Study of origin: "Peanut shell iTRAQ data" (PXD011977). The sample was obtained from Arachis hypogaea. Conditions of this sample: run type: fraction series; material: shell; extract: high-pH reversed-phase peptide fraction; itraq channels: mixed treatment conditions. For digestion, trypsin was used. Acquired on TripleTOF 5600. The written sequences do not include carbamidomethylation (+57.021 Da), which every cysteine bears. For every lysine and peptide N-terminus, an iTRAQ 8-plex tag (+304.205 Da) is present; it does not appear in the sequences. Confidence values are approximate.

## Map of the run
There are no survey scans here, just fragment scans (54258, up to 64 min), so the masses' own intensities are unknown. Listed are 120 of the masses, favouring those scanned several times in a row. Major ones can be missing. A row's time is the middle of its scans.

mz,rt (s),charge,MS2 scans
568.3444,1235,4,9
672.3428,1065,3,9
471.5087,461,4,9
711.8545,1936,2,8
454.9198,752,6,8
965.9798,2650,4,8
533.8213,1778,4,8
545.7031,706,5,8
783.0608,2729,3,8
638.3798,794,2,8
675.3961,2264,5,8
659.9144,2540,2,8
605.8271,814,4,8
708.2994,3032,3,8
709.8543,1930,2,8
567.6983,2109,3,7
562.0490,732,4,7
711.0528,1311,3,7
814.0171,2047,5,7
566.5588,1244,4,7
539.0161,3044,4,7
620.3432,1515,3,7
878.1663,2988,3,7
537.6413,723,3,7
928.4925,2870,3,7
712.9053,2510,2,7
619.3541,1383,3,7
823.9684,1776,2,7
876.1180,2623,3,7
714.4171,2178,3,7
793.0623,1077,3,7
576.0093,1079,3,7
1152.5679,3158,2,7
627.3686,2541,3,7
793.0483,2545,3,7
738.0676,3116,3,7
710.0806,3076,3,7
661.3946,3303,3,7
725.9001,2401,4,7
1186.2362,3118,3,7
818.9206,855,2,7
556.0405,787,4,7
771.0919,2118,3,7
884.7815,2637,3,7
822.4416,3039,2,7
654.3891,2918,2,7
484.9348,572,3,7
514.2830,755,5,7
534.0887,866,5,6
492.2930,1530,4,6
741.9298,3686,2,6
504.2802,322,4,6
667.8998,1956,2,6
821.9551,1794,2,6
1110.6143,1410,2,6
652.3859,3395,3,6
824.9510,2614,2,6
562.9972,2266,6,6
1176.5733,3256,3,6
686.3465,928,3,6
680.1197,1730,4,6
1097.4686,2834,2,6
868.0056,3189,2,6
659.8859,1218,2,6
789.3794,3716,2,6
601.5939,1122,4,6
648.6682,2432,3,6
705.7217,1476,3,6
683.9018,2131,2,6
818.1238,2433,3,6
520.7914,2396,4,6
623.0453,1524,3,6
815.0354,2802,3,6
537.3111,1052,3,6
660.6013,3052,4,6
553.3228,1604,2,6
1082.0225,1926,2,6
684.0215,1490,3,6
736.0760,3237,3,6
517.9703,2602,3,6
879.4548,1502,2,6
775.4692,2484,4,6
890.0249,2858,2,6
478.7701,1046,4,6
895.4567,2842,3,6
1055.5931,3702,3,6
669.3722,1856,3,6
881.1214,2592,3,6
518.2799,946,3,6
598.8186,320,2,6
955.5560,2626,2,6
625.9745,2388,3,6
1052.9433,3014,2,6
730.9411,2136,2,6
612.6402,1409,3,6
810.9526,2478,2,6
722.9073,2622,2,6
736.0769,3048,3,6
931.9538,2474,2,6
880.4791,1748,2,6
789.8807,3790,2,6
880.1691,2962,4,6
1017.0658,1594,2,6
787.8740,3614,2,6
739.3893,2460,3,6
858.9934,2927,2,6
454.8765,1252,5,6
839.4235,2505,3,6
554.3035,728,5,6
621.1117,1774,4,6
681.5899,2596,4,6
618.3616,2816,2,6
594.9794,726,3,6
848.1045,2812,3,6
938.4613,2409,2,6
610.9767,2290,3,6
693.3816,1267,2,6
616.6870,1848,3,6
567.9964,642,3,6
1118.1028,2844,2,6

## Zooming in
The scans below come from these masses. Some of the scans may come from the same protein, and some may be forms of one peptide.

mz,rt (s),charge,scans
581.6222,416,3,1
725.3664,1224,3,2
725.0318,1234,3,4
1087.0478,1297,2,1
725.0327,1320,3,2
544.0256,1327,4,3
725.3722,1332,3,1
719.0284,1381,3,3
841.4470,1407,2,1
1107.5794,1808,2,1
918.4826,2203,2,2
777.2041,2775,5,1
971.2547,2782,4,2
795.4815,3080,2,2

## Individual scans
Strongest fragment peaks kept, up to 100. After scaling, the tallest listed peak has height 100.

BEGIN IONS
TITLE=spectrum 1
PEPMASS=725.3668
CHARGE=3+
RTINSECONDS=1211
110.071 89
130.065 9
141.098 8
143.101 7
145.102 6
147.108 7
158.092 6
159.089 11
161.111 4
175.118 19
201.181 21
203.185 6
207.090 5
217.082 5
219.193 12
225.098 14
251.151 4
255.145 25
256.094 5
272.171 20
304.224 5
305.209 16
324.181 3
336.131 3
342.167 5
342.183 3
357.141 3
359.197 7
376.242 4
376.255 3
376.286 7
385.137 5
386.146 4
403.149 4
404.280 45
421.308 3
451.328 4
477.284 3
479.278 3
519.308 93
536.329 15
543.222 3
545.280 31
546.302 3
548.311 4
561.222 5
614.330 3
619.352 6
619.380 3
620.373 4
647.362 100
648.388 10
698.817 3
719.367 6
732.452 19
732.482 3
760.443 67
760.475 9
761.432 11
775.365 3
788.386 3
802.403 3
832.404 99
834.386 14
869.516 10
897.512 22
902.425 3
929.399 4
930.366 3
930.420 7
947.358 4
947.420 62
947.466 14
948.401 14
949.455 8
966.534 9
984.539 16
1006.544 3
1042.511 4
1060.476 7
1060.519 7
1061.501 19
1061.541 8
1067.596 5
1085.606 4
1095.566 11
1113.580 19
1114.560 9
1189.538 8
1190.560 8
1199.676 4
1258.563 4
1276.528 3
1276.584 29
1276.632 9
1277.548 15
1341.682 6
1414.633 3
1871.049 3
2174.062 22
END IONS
Peak labels:
175.118  y1 +R
272.171  y2 +P
359.197  y3 +S
545.280  y4 +W
775.365  y6 +TE
832.404  y7 +G
947.420  y8 +N(deam)
1060.519  y9 +I
1189.538  y10 +E
1276.584  y11 +S
404.280  b1 +V
519.308  b2 +D
647.362  b3 +Q
760.443  b4 +L
897.512  b5 +H
984.539  b6 +S
1113.580  b7 +E
1341.682  b9 +IN(deam)
158.092  y1-NH3
255.145  y2-NH3
342.183  y3-NH3
929.399  y8-H2O
1042.511  y9-H2O
1258.563  y11-H2O
698.817  y12-NH3++
966.534  b6-H2O
1095.566  b7-H2O
376.286  a1
619.380  a3
732.452  a4
869.516  a5
719.367  prec-NH3+++
217.082  int SE
225.098  int HS
251.151  int LH
110.071  imm(H)
159.089  imm(W)
305.209  intact tag
Peptide call: VDQLHSEIN(deam)GTEWSPR isolated at M+1 (highly likely, 90%)
Protein: SHSP domain-containing protein (Ahy_B07g088599, A0A444YEY7)

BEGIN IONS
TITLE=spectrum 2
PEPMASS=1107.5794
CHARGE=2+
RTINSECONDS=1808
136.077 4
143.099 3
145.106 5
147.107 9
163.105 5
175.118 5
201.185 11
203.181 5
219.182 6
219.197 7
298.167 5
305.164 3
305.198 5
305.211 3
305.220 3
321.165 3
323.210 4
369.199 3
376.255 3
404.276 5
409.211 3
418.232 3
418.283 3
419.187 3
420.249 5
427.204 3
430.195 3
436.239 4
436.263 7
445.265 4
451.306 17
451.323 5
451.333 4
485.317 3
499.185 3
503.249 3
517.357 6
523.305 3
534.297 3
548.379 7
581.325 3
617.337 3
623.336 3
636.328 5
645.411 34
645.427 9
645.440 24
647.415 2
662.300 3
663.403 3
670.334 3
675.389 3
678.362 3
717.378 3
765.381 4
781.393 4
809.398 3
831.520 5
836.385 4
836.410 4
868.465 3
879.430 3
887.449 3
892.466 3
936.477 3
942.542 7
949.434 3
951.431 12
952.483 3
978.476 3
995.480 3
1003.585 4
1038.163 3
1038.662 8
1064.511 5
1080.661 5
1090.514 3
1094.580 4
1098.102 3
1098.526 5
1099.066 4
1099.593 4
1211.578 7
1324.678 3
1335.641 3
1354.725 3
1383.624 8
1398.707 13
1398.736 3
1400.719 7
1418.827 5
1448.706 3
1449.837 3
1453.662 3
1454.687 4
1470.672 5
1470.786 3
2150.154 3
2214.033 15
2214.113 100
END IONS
Peak labels:
451.323  y1 +K
548.379  y2 +P
645.427  y3 +P
831.520  y5 +SV
1003.585  y7 +GD
636.328  b3 +MAE
765.381  b4 +E
836.410  b5 +A
951.431  b6 +D
1064.511  b7 +L
1211.578  b8 +F
1383.624  b10 +GD
1470.672  b11 +S
781.393  y12-NH3++
1099.066  prec-NH3++
305.211  intact tag
Peptide call: MAEEADLFGDSVPPK (highly likely, 90%)
Protein: Phosphotransferase (Ahy_B05g074721, A0A444YZK1)

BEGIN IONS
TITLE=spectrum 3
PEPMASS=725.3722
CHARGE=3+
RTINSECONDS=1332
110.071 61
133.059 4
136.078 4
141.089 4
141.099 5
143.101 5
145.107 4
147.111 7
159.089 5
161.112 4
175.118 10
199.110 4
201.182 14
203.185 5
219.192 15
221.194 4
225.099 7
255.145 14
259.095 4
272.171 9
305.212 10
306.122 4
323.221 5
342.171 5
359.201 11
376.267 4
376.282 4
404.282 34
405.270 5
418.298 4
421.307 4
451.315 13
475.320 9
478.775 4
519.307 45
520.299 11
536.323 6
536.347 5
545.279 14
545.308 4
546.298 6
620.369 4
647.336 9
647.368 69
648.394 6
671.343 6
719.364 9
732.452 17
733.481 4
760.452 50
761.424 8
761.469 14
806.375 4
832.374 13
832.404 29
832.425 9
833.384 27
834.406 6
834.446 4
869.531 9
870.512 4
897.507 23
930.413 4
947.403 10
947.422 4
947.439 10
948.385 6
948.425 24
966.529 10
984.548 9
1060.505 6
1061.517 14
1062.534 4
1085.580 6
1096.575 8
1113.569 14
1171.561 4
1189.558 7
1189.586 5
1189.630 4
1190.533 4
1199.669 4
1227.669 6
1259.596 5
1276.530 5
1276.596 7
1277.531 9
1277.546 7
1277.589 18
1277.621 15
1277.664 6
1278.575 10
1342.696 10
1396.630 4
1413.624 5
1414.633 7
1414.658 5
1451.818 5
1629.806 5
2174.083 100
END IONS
Peak labels:
175.118  y1 +R
272.171  y2 +P
359.201  y3 +S
545.279  y4 +W
832.404  y7 +GTE
947.422  y8 +N(deam)
1060.505  y9 +I
1189.558  y10 +E
1276.596  y11 +S
1413.624  y12 +H
404.282  b1 +V
519.307  b2 +D
647.368  b3 +Q
760.452  b4 +L
897.507  b5 +H
984.548  b6 +S
1113.569  b7 +E
671.343  b9++ +IN(deam)
255.145  y2-NH3
342.171  y3-NH3
930.413  y8-NH3
1171.561  y10-H2O
1396.630  y12-NH3
966.529  b6-H2O
1096.575  b7-NH3
376.282  a1
732.452  a4
719.364  prec-NH3+++
225.099  int HS
110.071  imm(H)
159.089  imm(W)
305.212  intact tag
948.425  y8 M+1
1061.517  y9 M+1
1277.589  y11 M+1
1414.633  y12 M+1
Peptide call: VDQLHSEIN(deam)GTEWSPR isolated at M+1 (highly likely, 90%)
Protein: SHSP domain-containing protein (Ahy_B07g088599, A0A444YEY7)

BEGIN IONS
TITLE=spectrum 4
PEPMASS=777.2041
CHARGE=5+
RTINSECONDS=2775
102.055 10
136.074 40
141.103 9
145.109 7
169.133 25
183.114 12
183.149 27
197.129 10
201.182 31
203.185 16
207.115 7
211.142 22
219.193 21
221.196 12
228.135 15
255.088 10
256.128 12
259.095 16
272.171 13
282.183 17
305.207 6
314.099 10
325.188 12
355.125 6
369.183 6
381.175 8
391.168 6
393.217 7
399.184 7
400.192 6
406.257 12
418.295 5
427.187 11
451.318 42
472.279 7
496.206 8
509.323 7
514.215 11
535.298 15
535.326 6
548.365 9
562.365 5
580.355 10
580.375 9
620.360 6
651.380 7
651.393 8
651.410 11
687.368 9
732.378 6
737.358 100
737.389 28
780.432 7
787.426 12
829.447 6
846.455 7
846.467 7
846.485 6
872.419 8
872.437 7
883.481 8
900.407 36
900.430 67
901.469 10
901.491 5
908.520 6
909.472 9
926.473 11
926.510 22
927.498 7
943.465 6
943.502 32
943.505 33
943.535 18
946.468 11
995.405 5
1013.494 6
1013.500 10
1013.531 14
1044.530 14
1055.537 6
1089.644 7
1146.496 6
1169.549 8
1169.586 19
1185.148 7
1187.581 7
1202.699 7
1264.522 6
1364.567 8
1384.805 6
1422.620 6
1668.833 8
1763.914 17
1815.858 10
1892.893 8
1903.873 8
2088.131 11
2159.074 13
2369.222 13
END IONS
Peak labels:
272.171  y2 +PR
846.455  y7
943.505  y8 +P
687.368  y12++
946.468  y17++
1044.530  y19++ +PV
2159.074  y20 +A
2369.222  y22 +PL
406.257  b1 +T
535.298  b2 +E
737.358  b4 +SD
900.430  b5 +Y
1013.500  b6 +L
1187.581  b8 +SS
732.378  y6-NH3
829.447  y7-NH3
926.473  y8-NH3
1055.537  y9-NH3
1169.549  b8-H2O
325.188  int VQP
102.055  imm(E)
136.074  imm(Y)
Peptide call: TESDYLSSVVQPLAPVQGGEFSTLEPPSFSRPR (highly likely, 90%)
Protein: SHSP domain-containing protein (Ahy_B07g088599, A0A444YEY7)

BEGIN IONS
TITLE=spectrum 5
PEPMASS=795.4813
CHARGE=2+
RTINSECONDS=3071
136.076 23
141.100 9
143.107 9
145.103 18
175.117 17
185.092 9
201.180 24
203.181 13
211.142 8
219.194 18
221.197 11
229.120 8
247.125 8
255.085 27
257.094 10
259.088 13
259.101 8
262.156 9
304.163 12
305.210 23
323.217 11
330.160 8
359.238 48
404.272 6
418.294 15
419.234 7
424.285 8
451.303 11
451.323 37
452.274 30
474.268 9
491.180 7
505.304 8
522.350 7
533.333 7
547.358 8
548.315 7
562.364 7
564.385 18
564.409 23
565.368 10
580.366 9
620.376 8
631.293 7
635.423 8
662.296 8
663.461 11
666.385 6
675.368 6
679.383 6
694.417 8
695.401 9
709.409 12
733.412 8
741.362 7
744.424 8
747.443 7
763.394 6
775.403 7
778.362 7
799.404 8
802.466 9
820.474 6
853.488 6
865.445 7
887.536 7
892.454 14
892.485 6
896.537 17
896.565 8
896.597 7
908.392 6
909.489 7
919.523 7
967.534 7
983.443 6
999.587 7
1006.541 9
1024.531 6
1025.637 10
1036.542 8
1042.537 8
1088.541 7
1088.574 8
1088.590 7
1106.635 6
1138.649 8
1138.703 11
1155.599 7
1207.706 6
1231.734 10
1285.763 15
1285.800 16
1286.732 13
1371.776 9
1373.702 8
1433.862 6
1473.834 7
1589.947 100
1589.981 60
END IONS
Peak labels:
175.117  y1 +R
359.238  y3 +AL
474.268  y4 +N(deam)
896.565  y8
1138.703  y10 +LE
452.274  b1 +F
565.368  b2 +L
694.417  b3 +E
1231.734  b8
547.358  b2-H2O
1285.763  b9-NH3
424.285  a1
Peptide call: FLEPLVIN(deam)ALR (less likely, 20%) or FLEPLVLN(deam)ALR (less likely, 20%) or another sequence or form (about even, 60%)
The I/L forms fit the peaks equally well.
Protein: Thioesterase domain-containing protein (Ahy_A08g041049, A0A445C1I0), if the peptide is right

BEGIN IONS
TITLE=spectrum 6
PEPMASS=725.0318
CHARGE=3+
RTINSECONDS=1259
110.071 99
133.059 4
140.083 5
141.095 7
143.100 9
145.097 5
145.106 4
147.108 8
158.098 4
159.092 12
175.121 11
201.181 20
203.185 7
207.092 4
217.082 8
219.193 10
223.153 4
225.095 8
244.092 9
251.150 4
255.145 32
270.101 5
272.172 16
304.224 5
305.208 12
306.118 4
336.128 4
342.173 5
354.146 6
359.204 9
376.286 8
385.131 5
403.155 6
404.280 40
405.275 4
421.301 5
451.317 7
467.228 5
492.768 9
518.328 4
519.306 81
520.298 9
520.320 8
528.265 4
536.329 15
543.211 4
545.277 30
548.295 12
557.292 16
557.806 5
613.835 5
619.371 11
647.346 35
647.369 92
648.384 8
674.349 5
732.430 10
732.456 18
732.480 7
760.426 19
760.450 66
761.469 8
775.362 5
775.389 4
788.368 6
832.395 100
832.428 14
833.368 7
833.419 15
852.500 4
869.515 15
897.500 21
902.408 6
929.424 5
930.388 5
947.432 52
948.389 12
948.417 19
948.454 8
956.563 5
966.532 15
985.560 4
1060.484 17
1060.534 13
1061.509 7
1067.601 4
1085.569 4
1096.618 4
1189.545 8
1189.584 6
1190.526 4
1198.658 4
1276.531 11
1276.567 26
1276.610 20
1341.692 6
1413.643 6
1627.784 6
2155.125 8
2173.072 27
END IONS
Peak labels:
175.121  y1 +R
272.172  y2 +P
359.204  y3 +S
545.277  y4 +W
775.362  y6 +TE
832.395  y7 +G
947.432  y8 +N(deam)
1189.545  y10 +EI
1276.567  y11 +S
1413.643  y12 +H
404.280  b1 +V
519.306  b2 +D
647.369  b3 +Q
760.450  b4 +L
897.500  b5 +H
492.768  b6++ +S
557.292  b7++ +E
613.835  b8++ +I
1341.692  b9 +N(deam)
255.145  y2-NH3
342.173  y3-NH3
528.265  y4-NH3
929.424  y8-H2O
930.388  y8-NH3
966.532  b6-H2O
548.295  b7-H2O++
376.286  a1
619.371  a3
732.456  a4
869.515  a5
2173.072  prec
217.082  int SE
223.153  int LH-CO
244.092  int DQ
251.150  int LH
110.071  imm(H)
159.092  imm(W)
Peptide call: VDQLHSEIN(deam)GTEWSPR (almost certain, 99%)
Protein: SHSP domain-containing protein (Ahy_B07g088599, A0A444YEY7)

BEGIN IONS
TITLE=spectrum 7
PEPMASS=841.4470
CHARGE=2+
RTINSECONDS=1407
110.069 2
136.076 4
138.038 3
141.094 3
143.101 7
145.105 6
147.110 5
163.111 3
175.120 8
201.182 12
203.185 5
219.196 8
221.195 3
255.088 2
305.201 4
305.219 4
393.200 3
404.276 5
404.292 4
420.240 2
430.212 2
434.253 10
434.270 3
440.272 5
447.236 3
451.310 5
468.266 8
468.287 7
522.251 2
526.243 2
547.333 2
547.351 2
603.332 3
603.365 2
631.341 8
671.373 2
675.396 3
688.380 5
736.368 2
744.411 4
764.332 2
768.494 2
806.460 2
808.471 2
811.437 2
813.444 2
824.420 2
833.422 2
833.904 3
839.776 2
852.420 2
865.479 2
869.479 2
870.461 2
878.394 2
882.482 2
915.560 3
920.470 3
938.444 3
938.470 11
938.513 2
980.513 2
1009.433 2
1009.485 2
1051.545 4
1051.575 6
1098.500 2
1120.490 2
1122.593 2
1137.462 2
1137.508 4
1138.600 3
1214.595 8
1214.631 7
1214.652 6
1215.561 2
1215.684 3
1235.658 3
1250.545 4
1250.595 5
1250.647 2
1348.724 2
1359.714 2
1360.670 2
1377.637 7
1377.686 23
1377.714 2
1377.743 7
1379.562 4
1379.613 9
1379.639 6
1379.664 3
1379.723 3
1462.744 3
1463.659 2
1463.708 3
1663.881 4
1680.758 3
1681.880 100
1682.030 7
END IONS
Peak labels:
175.120  y1 +R
447.236  y4 +SAN
688.380  y7 +GAL
938.470  y9 +SY
1214.631  y11 +YI
631.341  b2 +YY
744.411  b3 +I
1051.545  b6 +SYG
1122.593  b7 +A
1235.658  b8 +L
430.212  y4-NH3
833.422  y8-H2O
920.470  y9-H2O
813.444  b4-H2O
440.272  a1
1681.880  prec
136.076  imm(Y)
Peptide call: YYISYGALSANR (highly likely, 90%)
Protein: Protein RALF-like 34 (Ahy_B05g079568, A0A444ZA80)

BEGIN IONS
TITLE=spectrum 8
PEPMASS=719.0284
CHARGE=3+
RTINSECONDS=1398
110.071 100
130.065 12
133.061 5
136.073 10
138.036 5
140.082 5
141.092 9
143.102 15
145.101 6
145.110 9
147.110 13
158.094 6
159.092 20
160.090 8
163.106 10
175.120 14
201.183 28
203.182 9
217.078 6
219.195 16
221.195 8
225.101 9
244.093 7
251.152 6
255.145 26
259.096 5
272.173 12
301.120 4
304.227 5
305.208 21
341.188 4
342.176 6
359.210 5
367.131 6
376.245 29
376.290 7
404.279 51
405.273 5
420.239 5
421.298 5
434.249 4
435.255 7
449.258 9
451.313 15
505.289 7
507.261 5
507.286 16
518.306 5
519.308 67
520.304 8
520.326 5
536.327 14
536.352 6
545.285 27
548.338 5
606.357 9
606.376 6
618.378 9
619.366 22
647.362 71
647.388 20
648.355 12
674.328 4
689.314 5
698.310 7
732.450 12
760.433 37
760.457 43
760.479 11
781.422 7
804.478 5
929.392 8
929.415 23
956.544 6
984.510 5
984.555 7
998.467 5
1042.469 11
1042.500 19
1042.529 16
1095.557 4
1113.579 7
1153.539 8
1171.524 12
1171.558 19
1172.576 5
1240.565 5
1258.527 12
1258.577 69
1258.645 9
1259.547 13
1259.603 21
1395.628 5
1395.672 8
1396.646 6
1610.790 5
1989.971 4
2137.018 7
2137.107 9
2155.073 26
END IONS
Against scan 6, the neutral mass is about 18.01 Da lighter. Recurring here: that scan's b1, b2, b3, b4, y1, y2, y3 and y4. Shifted by that mass: scan 6's y8 to 929.415, y10 to 1171.524, y11 to 1258.577, y12 to 1395.628.
Peak labels:
175.120  y1 +R
272.173  y2 +P
359.210  y3 +S
545.285  y4 +W
674.328  y5 +E
929.415  y8 +N(-nh3)GT
1042.500  y9 +I
1171.524  y10 +E
1258.577  y11 +S
1395.628  y12 +H
698.310  y12++
404.279  b1 +V
519.308  b2 +D
647.362  b3 +Q
760.457  b4 +L
449.258  b5++ +H
984.555  b6 +S
1113.579  b7 +E
1610.790  b12
158.094  y1-NH3
255.145  y2-NH3
341.188  y3-H2O
342.176  y3-NH3
1153.539  y10-H2O
1240.565  y11-H2O
689.314  y12-H2O++
1095.557  b7-H2O
376.290  a1
619.366  a3
956.544  a6
2155.073  prec
225.101  int HS
244.093  int DQ
251.152  int LH
110.071  imm(H)
159.092  imm(W)
Peptide call: VDQLHSEIN(-nh3)GTEWSPR (more likely than not, 70%) or another sequence or form (less likely, 30%)
Protein: SHSP domain-containing protein (Ahy_B07g088599, A0A444YEY7), if the peptide is right

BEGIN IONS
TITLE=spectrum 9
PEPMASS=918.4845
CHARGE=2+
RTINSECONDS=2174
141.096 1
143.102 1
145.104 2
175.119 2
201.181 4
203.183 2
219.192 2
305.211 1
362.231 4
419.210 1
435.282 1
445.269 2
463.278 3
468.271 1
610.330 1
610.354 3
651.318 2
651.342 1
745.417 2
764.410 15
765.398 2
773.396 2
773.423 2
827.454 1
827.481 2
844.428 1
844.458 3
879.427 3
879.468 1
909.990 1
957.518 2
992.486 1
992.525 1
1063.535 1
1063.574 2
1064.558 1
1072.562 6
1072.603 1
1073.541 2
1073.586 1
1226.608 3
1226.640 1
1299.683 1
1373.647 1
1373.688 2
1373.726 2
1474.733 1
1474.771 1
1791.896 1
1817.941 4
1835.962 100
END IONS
Peak labels:
175.119  y1 +R
651.318  y6
764.410  y7 +L
879.427  y8 +D
992.525  y9 +L
1063.535  y10 +A
1226.608  y11 +Y
1373.688  y12 +F
1474.733  y13 +T
362.231  b1 +G
463.278  b2 +T
610.354  b3 +F
773.423  b4 +Y
844.458  b5 +A
957.518  b6 +L
1072.562  b7 +D
1299.683  b10 +LGG
419.210  y3-NH3
445.269  b2-H2O
435.282  a2
745.417  a4
1835.962  prec
305.211  intact tag
Peptide call: GTFYALDLGGTNFR (almost certain, 99%)
Protein: Phosphotransferase (Ahy_B05g074721, A0A444YZK1)

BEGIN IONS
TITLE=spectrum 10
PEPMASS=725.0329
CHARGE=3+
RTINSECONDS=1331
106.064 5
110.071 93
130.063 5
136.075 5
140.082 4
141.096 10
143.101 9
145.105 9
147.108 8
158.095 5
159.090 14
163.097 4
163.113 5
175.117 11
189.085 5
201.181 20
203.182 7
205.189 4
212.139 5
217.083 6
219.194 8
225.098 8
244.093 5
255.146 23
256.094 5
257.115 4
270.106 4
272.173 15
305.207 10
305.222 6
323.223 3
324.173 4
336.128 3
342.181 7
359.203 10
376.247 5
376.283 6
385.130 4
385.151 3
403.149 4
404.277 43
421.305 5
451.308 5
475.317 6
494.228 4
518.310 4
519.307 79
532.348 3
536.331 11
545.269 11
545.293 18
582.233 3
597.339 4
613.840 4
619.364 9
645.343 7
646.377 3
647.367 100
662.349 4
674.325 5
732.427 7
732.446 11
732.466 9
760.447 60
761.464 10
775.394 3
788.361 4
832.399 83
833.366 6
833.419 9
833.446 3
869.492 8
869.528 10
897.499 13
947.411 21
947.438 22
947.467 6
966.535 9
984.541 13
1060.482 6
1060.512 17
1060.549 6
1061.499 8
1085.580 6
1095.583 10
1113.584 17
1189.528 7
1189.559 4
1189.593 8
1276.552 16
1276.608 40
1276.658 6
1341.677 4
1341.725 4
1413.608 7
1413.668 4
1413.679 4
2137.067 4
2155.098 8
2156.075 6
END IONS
Same precursor as scan 6. Recurring here: scan 6's b8++, b9, y1, y2, y3, y7, y8 and y10.
Peak labels:
175.117  y1 +R
272.173  y2 +P
359.203  y3 +S
545.293  y4 +W
674.325  y5 +E
832.399  y7 +GT
947.411  y8 +N(deam)
1060.512  y9 +I
1189.559  y10 +E
404.277  b1 +V
519.307  b2 +D
647.367  b3 +Q
760.447  b4 +L
897.499  b5 +H
984.541  b6 +S
1113.584  b7 +E
613.840  b8++ +I
1341.677  b9 +N(deam)
158.095  y1-NH3
255.146  y2-NH3
342.181  y3-NH3
966.535  b6-H2O
1095.583  b7-H2O
662.349  b9-H2O++
376.283  a1
619.364  a3
189.085  int SE-CO
217.083  int SE
225.098  int HS
244.093  int DQ
403.149  int N(deam)GTE
110.071  imm(H)
159.090  imm(W)
Peptide call: VDQLHSEIN(deam)GTEWSPR (almost certain, 99%)
Protein: SHSP domain-containing protein (Ahy_B07g088599, A0A444YEY7)

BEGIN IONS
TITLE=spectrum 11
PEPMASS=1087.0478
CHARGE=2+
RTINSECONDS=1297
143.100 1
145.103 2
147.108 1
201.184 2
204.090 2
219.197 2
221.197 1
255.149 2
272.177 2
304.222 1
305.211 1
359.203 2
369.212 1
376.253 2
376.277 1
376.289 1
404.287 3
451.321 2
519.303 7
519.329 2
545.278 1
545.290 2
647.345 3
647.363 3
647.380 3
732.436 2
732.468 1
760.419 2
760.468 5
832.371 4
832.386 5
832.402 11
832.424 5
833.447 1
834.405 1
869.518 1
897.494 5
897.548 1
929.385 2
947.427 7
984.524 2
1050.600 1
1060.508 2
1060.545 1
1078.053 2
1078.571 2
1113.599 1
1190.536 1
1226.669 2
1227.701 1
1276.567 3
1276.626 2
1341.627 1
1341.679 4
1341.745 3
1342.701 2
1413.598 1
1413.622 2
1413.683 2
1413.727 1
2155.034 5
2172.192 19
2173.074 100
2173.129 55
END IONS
Same neutral mass as scan 10, in a different charge state. Recurring here: that scan's b6, b7, b9, y2, y3, y7, y8 and y9.
Peak labels:
272.177  y2 +PR
359.203  y3 +S
545.278  y4 +W
832.402  y7 +GTE
947.427  y8 +N(deam)
1060.508  y9 +I
1276.567  y11 +SE
1413.622  y12 +H
404.287  b1 +V
519.303  b2 +D
647.363  b3 +Q
897.494  b5 +LH
984.524  b6 +S
1113.599  b7 +E
1226.669  b8 +I
1341.679  b9 +N(deam)
255.149  y2-NH3
376.289  a1
1078.053  prec-H2O++
2173.074  prec
305.211  intact tag
Peptide call: VDQLHSEIN(deam)GTEWSPR (almost certain, 99%)
Protein: SHSP domain-containing protein (Ahy_B07g088599, A0A444YEY7)

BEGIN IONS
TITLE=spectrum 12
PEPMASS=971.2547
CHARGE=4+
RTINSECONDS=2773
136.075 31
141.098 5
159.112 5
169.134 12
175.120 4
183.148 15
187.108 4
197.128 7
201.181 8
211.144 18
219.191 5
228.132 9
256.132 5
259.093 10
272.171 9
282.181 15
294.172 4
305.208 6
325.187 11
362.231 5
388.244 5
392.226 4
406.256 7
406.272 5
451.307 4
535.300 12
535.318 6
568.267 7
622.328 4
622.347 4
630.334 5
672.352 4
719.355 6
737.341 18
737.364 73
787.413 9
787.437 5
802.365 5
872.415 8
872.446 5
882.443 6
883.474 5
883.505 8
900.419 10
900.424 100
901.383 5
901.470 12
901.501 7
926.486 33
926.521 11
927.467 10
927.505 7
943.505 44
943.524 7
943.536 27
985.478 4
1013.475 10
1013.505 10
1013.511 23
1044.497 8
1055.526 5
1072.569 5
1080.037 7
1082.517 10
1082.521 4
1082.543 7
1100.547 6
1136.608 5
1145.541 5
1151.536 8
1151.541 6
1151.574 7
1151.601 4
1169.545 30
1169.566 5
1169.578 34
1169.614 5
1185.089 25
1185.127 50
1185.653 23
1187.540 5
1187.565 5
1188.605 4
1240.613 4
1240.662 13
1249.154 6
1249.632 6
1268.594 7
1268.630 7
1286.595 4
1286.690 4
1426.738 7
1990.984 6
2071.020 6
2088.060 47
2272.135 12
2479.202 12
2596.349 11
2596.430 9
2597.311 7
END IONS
The same neutral mass as scan 4, in a different charge state and at about the same time. Recurring here: scan 4's b1, b2, b4, b5, b6, b8, y2 and y8.
Peak labels:
175.120  y1 +R
272.171  y2 +P
943.505  y8
1072.569  y9 +E
1185.653  y10 +L
1286.690  y11 +T
882.443  y16++
1990.984  y18 +VQ
2088.060  y19 +P
1080.037  y20++ +A
2272.135  y21 +L
1136.608  y21++
1185.127  y22++ +P
1249.154  y23++ +Q
406.256  b1 +T
535.300  b2 +E
622.328  b3 +S
737.364  b4 +D
900.424  b5 +Y
1013.511  b6 +L
1100.547  b7 +S
1187.565  b8 +S
2596.349  b22
926.486  y8-NH3
1055.526  y9-NH3
2071.020  y19-NH3
1240.613  y23-NH3++
1426.738  y27-NH3++
719.355  b4-H2O
1082.521  b7-H2O
1169.566  b8-H2O
1268.630  b9-H2O
159.112  int SV-CO
169.134  int PV-CO
183.148  int PL-CO
187.108  int SV
197.128  int PV
211.144  int PL
282.181  int PLA
325.187  int VQP
672.352  int PPSFSR
136.075  imm(Y)
Peptide call: TESDYLSSVVQPLAPVQGGEFSTLEPPSFSRPR (almost certain, 99%)
Protein: SHSP domain-containing protein (Ahy_B07g088599, A0A444YEY7)

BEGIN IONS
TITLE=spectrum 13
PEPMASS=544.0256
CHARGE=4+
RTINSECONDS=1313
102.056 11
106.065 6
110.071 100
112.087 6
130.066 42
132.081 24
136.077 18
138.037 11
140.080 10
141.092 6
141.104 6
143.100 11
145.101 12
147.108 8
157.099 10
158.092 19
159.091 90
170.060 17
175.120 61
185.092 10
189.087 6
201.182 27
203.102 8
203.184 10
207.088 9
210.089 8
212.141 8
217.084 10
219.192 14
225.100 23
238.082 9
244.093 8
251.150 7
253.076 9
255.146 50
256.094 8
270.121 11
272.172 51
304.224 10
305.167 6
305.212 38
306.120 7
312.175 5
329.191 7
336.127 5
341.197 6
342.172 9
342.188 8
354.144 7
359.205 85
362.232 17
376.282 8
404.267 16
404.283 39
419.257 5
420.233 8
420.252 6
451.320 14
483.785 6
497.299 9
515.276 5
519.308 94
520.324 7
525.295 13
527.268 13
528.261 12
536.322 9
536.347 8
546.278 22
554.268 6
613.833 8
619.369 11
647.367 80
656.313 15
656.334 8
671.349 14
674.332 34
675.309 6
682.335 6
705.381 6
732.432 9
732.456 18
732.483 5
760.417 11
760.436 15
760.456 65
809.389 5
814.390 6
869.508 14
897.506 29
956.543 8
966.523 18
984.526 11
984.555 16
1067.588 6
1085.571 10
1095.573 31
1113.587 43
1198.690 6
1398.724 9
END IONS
The same neutral mass as scan 6, at another charge. Recurring here: that scan's b2, b3, b4, b5, b8++, y1, y2 and y3.
Peak labels:
175.120  y1 +R
272.172  y2 +P
359.205  y3 +S
674.332  y5 +EW
404.283  b1 +V
519.308  b2 +D
647.367  b3 +Q
760.456  b4 +L
897.506  b5 +H
984.555  b6 +S
1113.587  b7 +E
613.833  b8++ +I
671.349  b9++ +N(deam)
1398.724  b10 +G
158.092  y1-NH3
255.146  y2-NH3
341.197  y3-H2O
342.172  y3-NH3
527.268  y4-H2O
528.261  y4-NH3
656.313  y5-H2O
814.390  y7-H2O
966.523  b6-H2O
1095.573  b7-H2O
376.282  a1
619.369  a3
732.456  a4
157.099  int SP-CO
185.092  int SP
189.087  int SE-CO
207.088  int HS-H2O
217.084  int SE
225.100  int HS
244.093  int DQ
251.150  int LH
354.144  int HSE
102.056  imm(E)
110.071  imm(H)
112.087  imm(R-NH3)
159.091  imm(W)
305.212  intact tag
Peptide call: VDQLHSEIN(deam)GTEWSPR (highly likely, 90%)
Protein: SHSP domain-containing protein (Ahy_B07g088599, A0A444YEY7)

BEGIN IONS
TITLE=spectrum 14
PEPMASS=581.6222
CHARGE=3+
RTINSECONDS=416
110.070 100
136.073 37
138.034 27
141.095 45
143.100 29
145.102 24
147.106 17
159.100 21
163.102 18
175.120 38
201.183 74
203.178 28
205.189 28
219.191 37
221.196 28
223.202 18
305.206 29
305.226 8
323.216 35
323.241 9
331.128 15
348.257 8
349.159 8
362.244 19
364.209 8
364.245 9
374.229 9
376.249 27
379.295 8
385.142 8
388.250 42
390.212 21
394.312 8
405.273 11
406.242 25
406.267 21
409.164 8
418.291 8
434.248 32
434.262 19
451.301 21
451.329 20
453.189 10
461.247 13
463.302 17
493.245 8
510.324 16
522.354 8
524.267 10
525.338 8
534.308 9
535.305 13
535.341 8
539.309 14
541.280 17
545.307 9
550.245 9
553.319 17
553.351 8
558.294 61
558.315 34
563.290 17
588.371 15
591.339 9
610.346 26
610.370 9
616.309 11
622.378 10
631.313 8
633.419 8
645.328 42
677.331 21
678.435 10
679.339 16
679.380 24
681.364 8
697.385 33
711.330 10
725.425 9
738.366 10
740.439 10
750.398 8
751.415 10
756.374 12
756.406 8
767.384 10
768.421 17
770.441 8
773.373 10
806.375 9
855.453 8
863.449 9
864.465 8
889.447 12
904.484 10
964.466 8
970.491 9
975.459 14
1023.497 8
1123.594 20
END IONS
Peak labels:
175.120  y1 +R
390.212  y3 +NT
461.247  y4 +A
558.294  y5 +P
645.328  y6 +S
975.459  y9 +SDQ
406.267  b1 +T
553.319  b2 +F
610.346  b3 +G
697.385  b4 +S
768.421  b5 +A
855.453  b6 +S
970.491  b7 +D
541.280  y5-NH3
756.374  y7-NH3
679.380  b4-H2O
750.398  b5-H2O
525.338  a2
331.128  int SDQ
Peptide call: TFGSASDQSPANTR (almost certain, 99%)
Protein: SHSP domain-containing protein (Ahy_B07g088599, A0A444YEY7)

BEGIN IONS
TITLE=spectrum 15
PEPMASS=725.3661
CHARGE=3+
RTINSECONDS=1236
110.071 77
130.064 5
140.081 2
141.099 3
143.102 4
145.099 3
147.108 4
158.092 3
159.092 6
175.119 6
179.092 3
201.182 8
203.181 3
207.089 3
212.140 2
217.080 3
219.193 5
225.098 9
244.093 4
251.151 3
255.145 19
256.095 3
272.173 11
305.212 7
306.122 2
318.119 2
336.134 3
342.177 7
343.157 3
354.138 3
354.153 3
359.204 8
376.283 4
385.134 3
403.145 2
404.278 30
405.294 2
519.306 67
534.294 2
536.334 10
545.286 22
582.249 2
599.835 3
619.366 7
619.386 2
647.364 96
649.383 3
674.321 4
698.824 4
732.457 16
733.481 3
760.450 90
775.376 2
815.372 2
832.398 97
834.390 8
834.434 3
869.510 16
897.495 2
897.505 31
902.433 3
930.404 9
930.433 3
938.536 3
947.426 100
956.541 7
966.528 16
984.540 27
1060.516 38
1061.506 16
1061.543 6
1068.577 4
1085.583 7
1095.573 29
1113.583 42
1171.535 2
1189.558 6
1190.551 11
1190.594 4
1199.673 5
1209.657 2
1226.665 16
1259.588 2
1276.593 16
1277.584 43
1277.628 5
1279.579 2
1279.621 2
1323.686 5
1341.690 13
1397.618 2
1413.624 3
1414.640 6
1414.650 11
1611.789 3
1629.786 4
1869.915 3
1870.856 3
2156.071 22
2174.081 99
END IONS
Peak labels:
175.119  y1 +R
272.173  y2 +P
359.204  y3 +S
545.286  y4 +W
674.321  y5 +E
775.376  y6 +T
832.398  y7 +G
947.426  y8 +N(deam)
1060.516  y9 +I
1189.558  y10 +E
1276.593  y11 +S
1413.624  y12 +H
404.278  b1 +V
519.306  b2 +D
647.364  b3 +Q
760.450  b4 +L
897.505  b5 +H
984.540  b6 +S
1113.583  b7 +E
1226.665  b8 +I
1341.690  b9 +N(deam)
158.092  y1-NH3
255.145  y2-NH3
342.177  y3-NH3
815.372  y7-NH3
930.404  y8-NH3
1171.535  y10-H2O
698.824  y12-NH3++
966.528  b6-H2O
1095.573  b7-H2O
1209.657  b8-NH3
1323.686  b9-H2O
1611.789  b12-NH3
376.283  a1
619.366  a3
732.457  a4
869.510  a5
956.541  a6
1085.583  a7
207.089  int HS-H2O
217.080  int SE
225.098  int HS
244.093  int DQ
251.151  int LH
354.138  int HSE
403.145  int N(deam)GTE
110.071  imm(H)
159.092  imm(W)
305.212  intact tag
1190.551  y10 M+1
Peptide call: VDQLHSEIN(deam)GTEWSPR isolated at M+1 (highly likely, 90%)
Protein: SHSP domain-containing protein (Ahy_B07g088599, A0A444YEY7)

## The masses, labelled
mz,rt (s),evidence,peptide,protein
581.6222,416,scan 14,TFGSASDQSPANTR,SHSP domain-containing protein (A0A444YEY7)
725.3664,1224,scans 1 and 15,VDQLHSEIN(deam)GTEWSPR isolated at M+1,SHSP domain-containing protein (A0A444YEY7)
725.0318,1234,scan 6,VDQLHSEIN(deam)GTEWSPR,SHSP domain-containing protein (A0A444YEY7)
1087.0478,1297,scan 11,VDQLHSEIN(deam)GTEWSPR,SHSP domain-containing protein (A0A444YEY7)
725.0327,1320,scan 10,VDQLHSEIN(deam)GTEWSPR,SHSP domain-containing protein (A0A444YEY7)
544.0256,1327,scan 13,VDQLHSEIN(deam)GTEWSPR,SHSP domain-containing protein (A0A444YEY7)
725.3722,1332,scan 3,VDQLHSEIN(deam)GTEWSPR isolated at M+1,SHSP domain-containing protein (A0A444YEY7)
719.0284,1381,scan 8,VDQLHSEIN(-nh3)GTEWSPR (uncertain),"SHSP domain-containing protein (A0A444YEY7), if the peptide is right"
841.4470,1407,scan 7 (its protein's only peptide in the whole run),YYISYGALSANR,Protein RALF-like 34 (A0A444ZA80) (rests on one peptide)
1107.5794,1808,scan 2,MAEEADLFGDSVPPK,Phosphotransferase (A0A444YZK1)
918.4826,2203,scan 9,GTFYALDLGGTNFR,Phosphotransferase (A0A444YZK1)
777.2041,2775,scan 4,TESDYLSSVVQPLAPVQGGEFSTLEPPSFSRPR,SHSP domain-containing protein (A0A444YEY7)
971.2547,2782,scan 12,TESDYLSSVVQPLAPVQGGEFSTLEPPSFSRPR,SHSP domain-containing protein (A0A444YEY7)
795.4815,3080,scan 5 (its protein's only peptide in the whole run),FLEPLVIN(deam)ALR (only a guess),"Thioesterase domain-containing protein (A0A445C1I0), if the peptide is right (rests on one peptide)"

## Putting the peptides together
- Scans 1, 3, 4, 6, 10, 11, 12, 13, 14 and 15: 3 peptides of SHSP domain-containing protein (Ahy_B07g088599, A0A444YEY7). These scans cover residues 76-89, 117-149 and 155-170 of its 268 residues. Scan 8 may belong here too.
- Scans 2 and 9: 2 peptides of Phosphotransferase (Ahy_B05g074721, A0A444YZK1). These scans cover residues 93-106 and 332-346 of its 496 residues.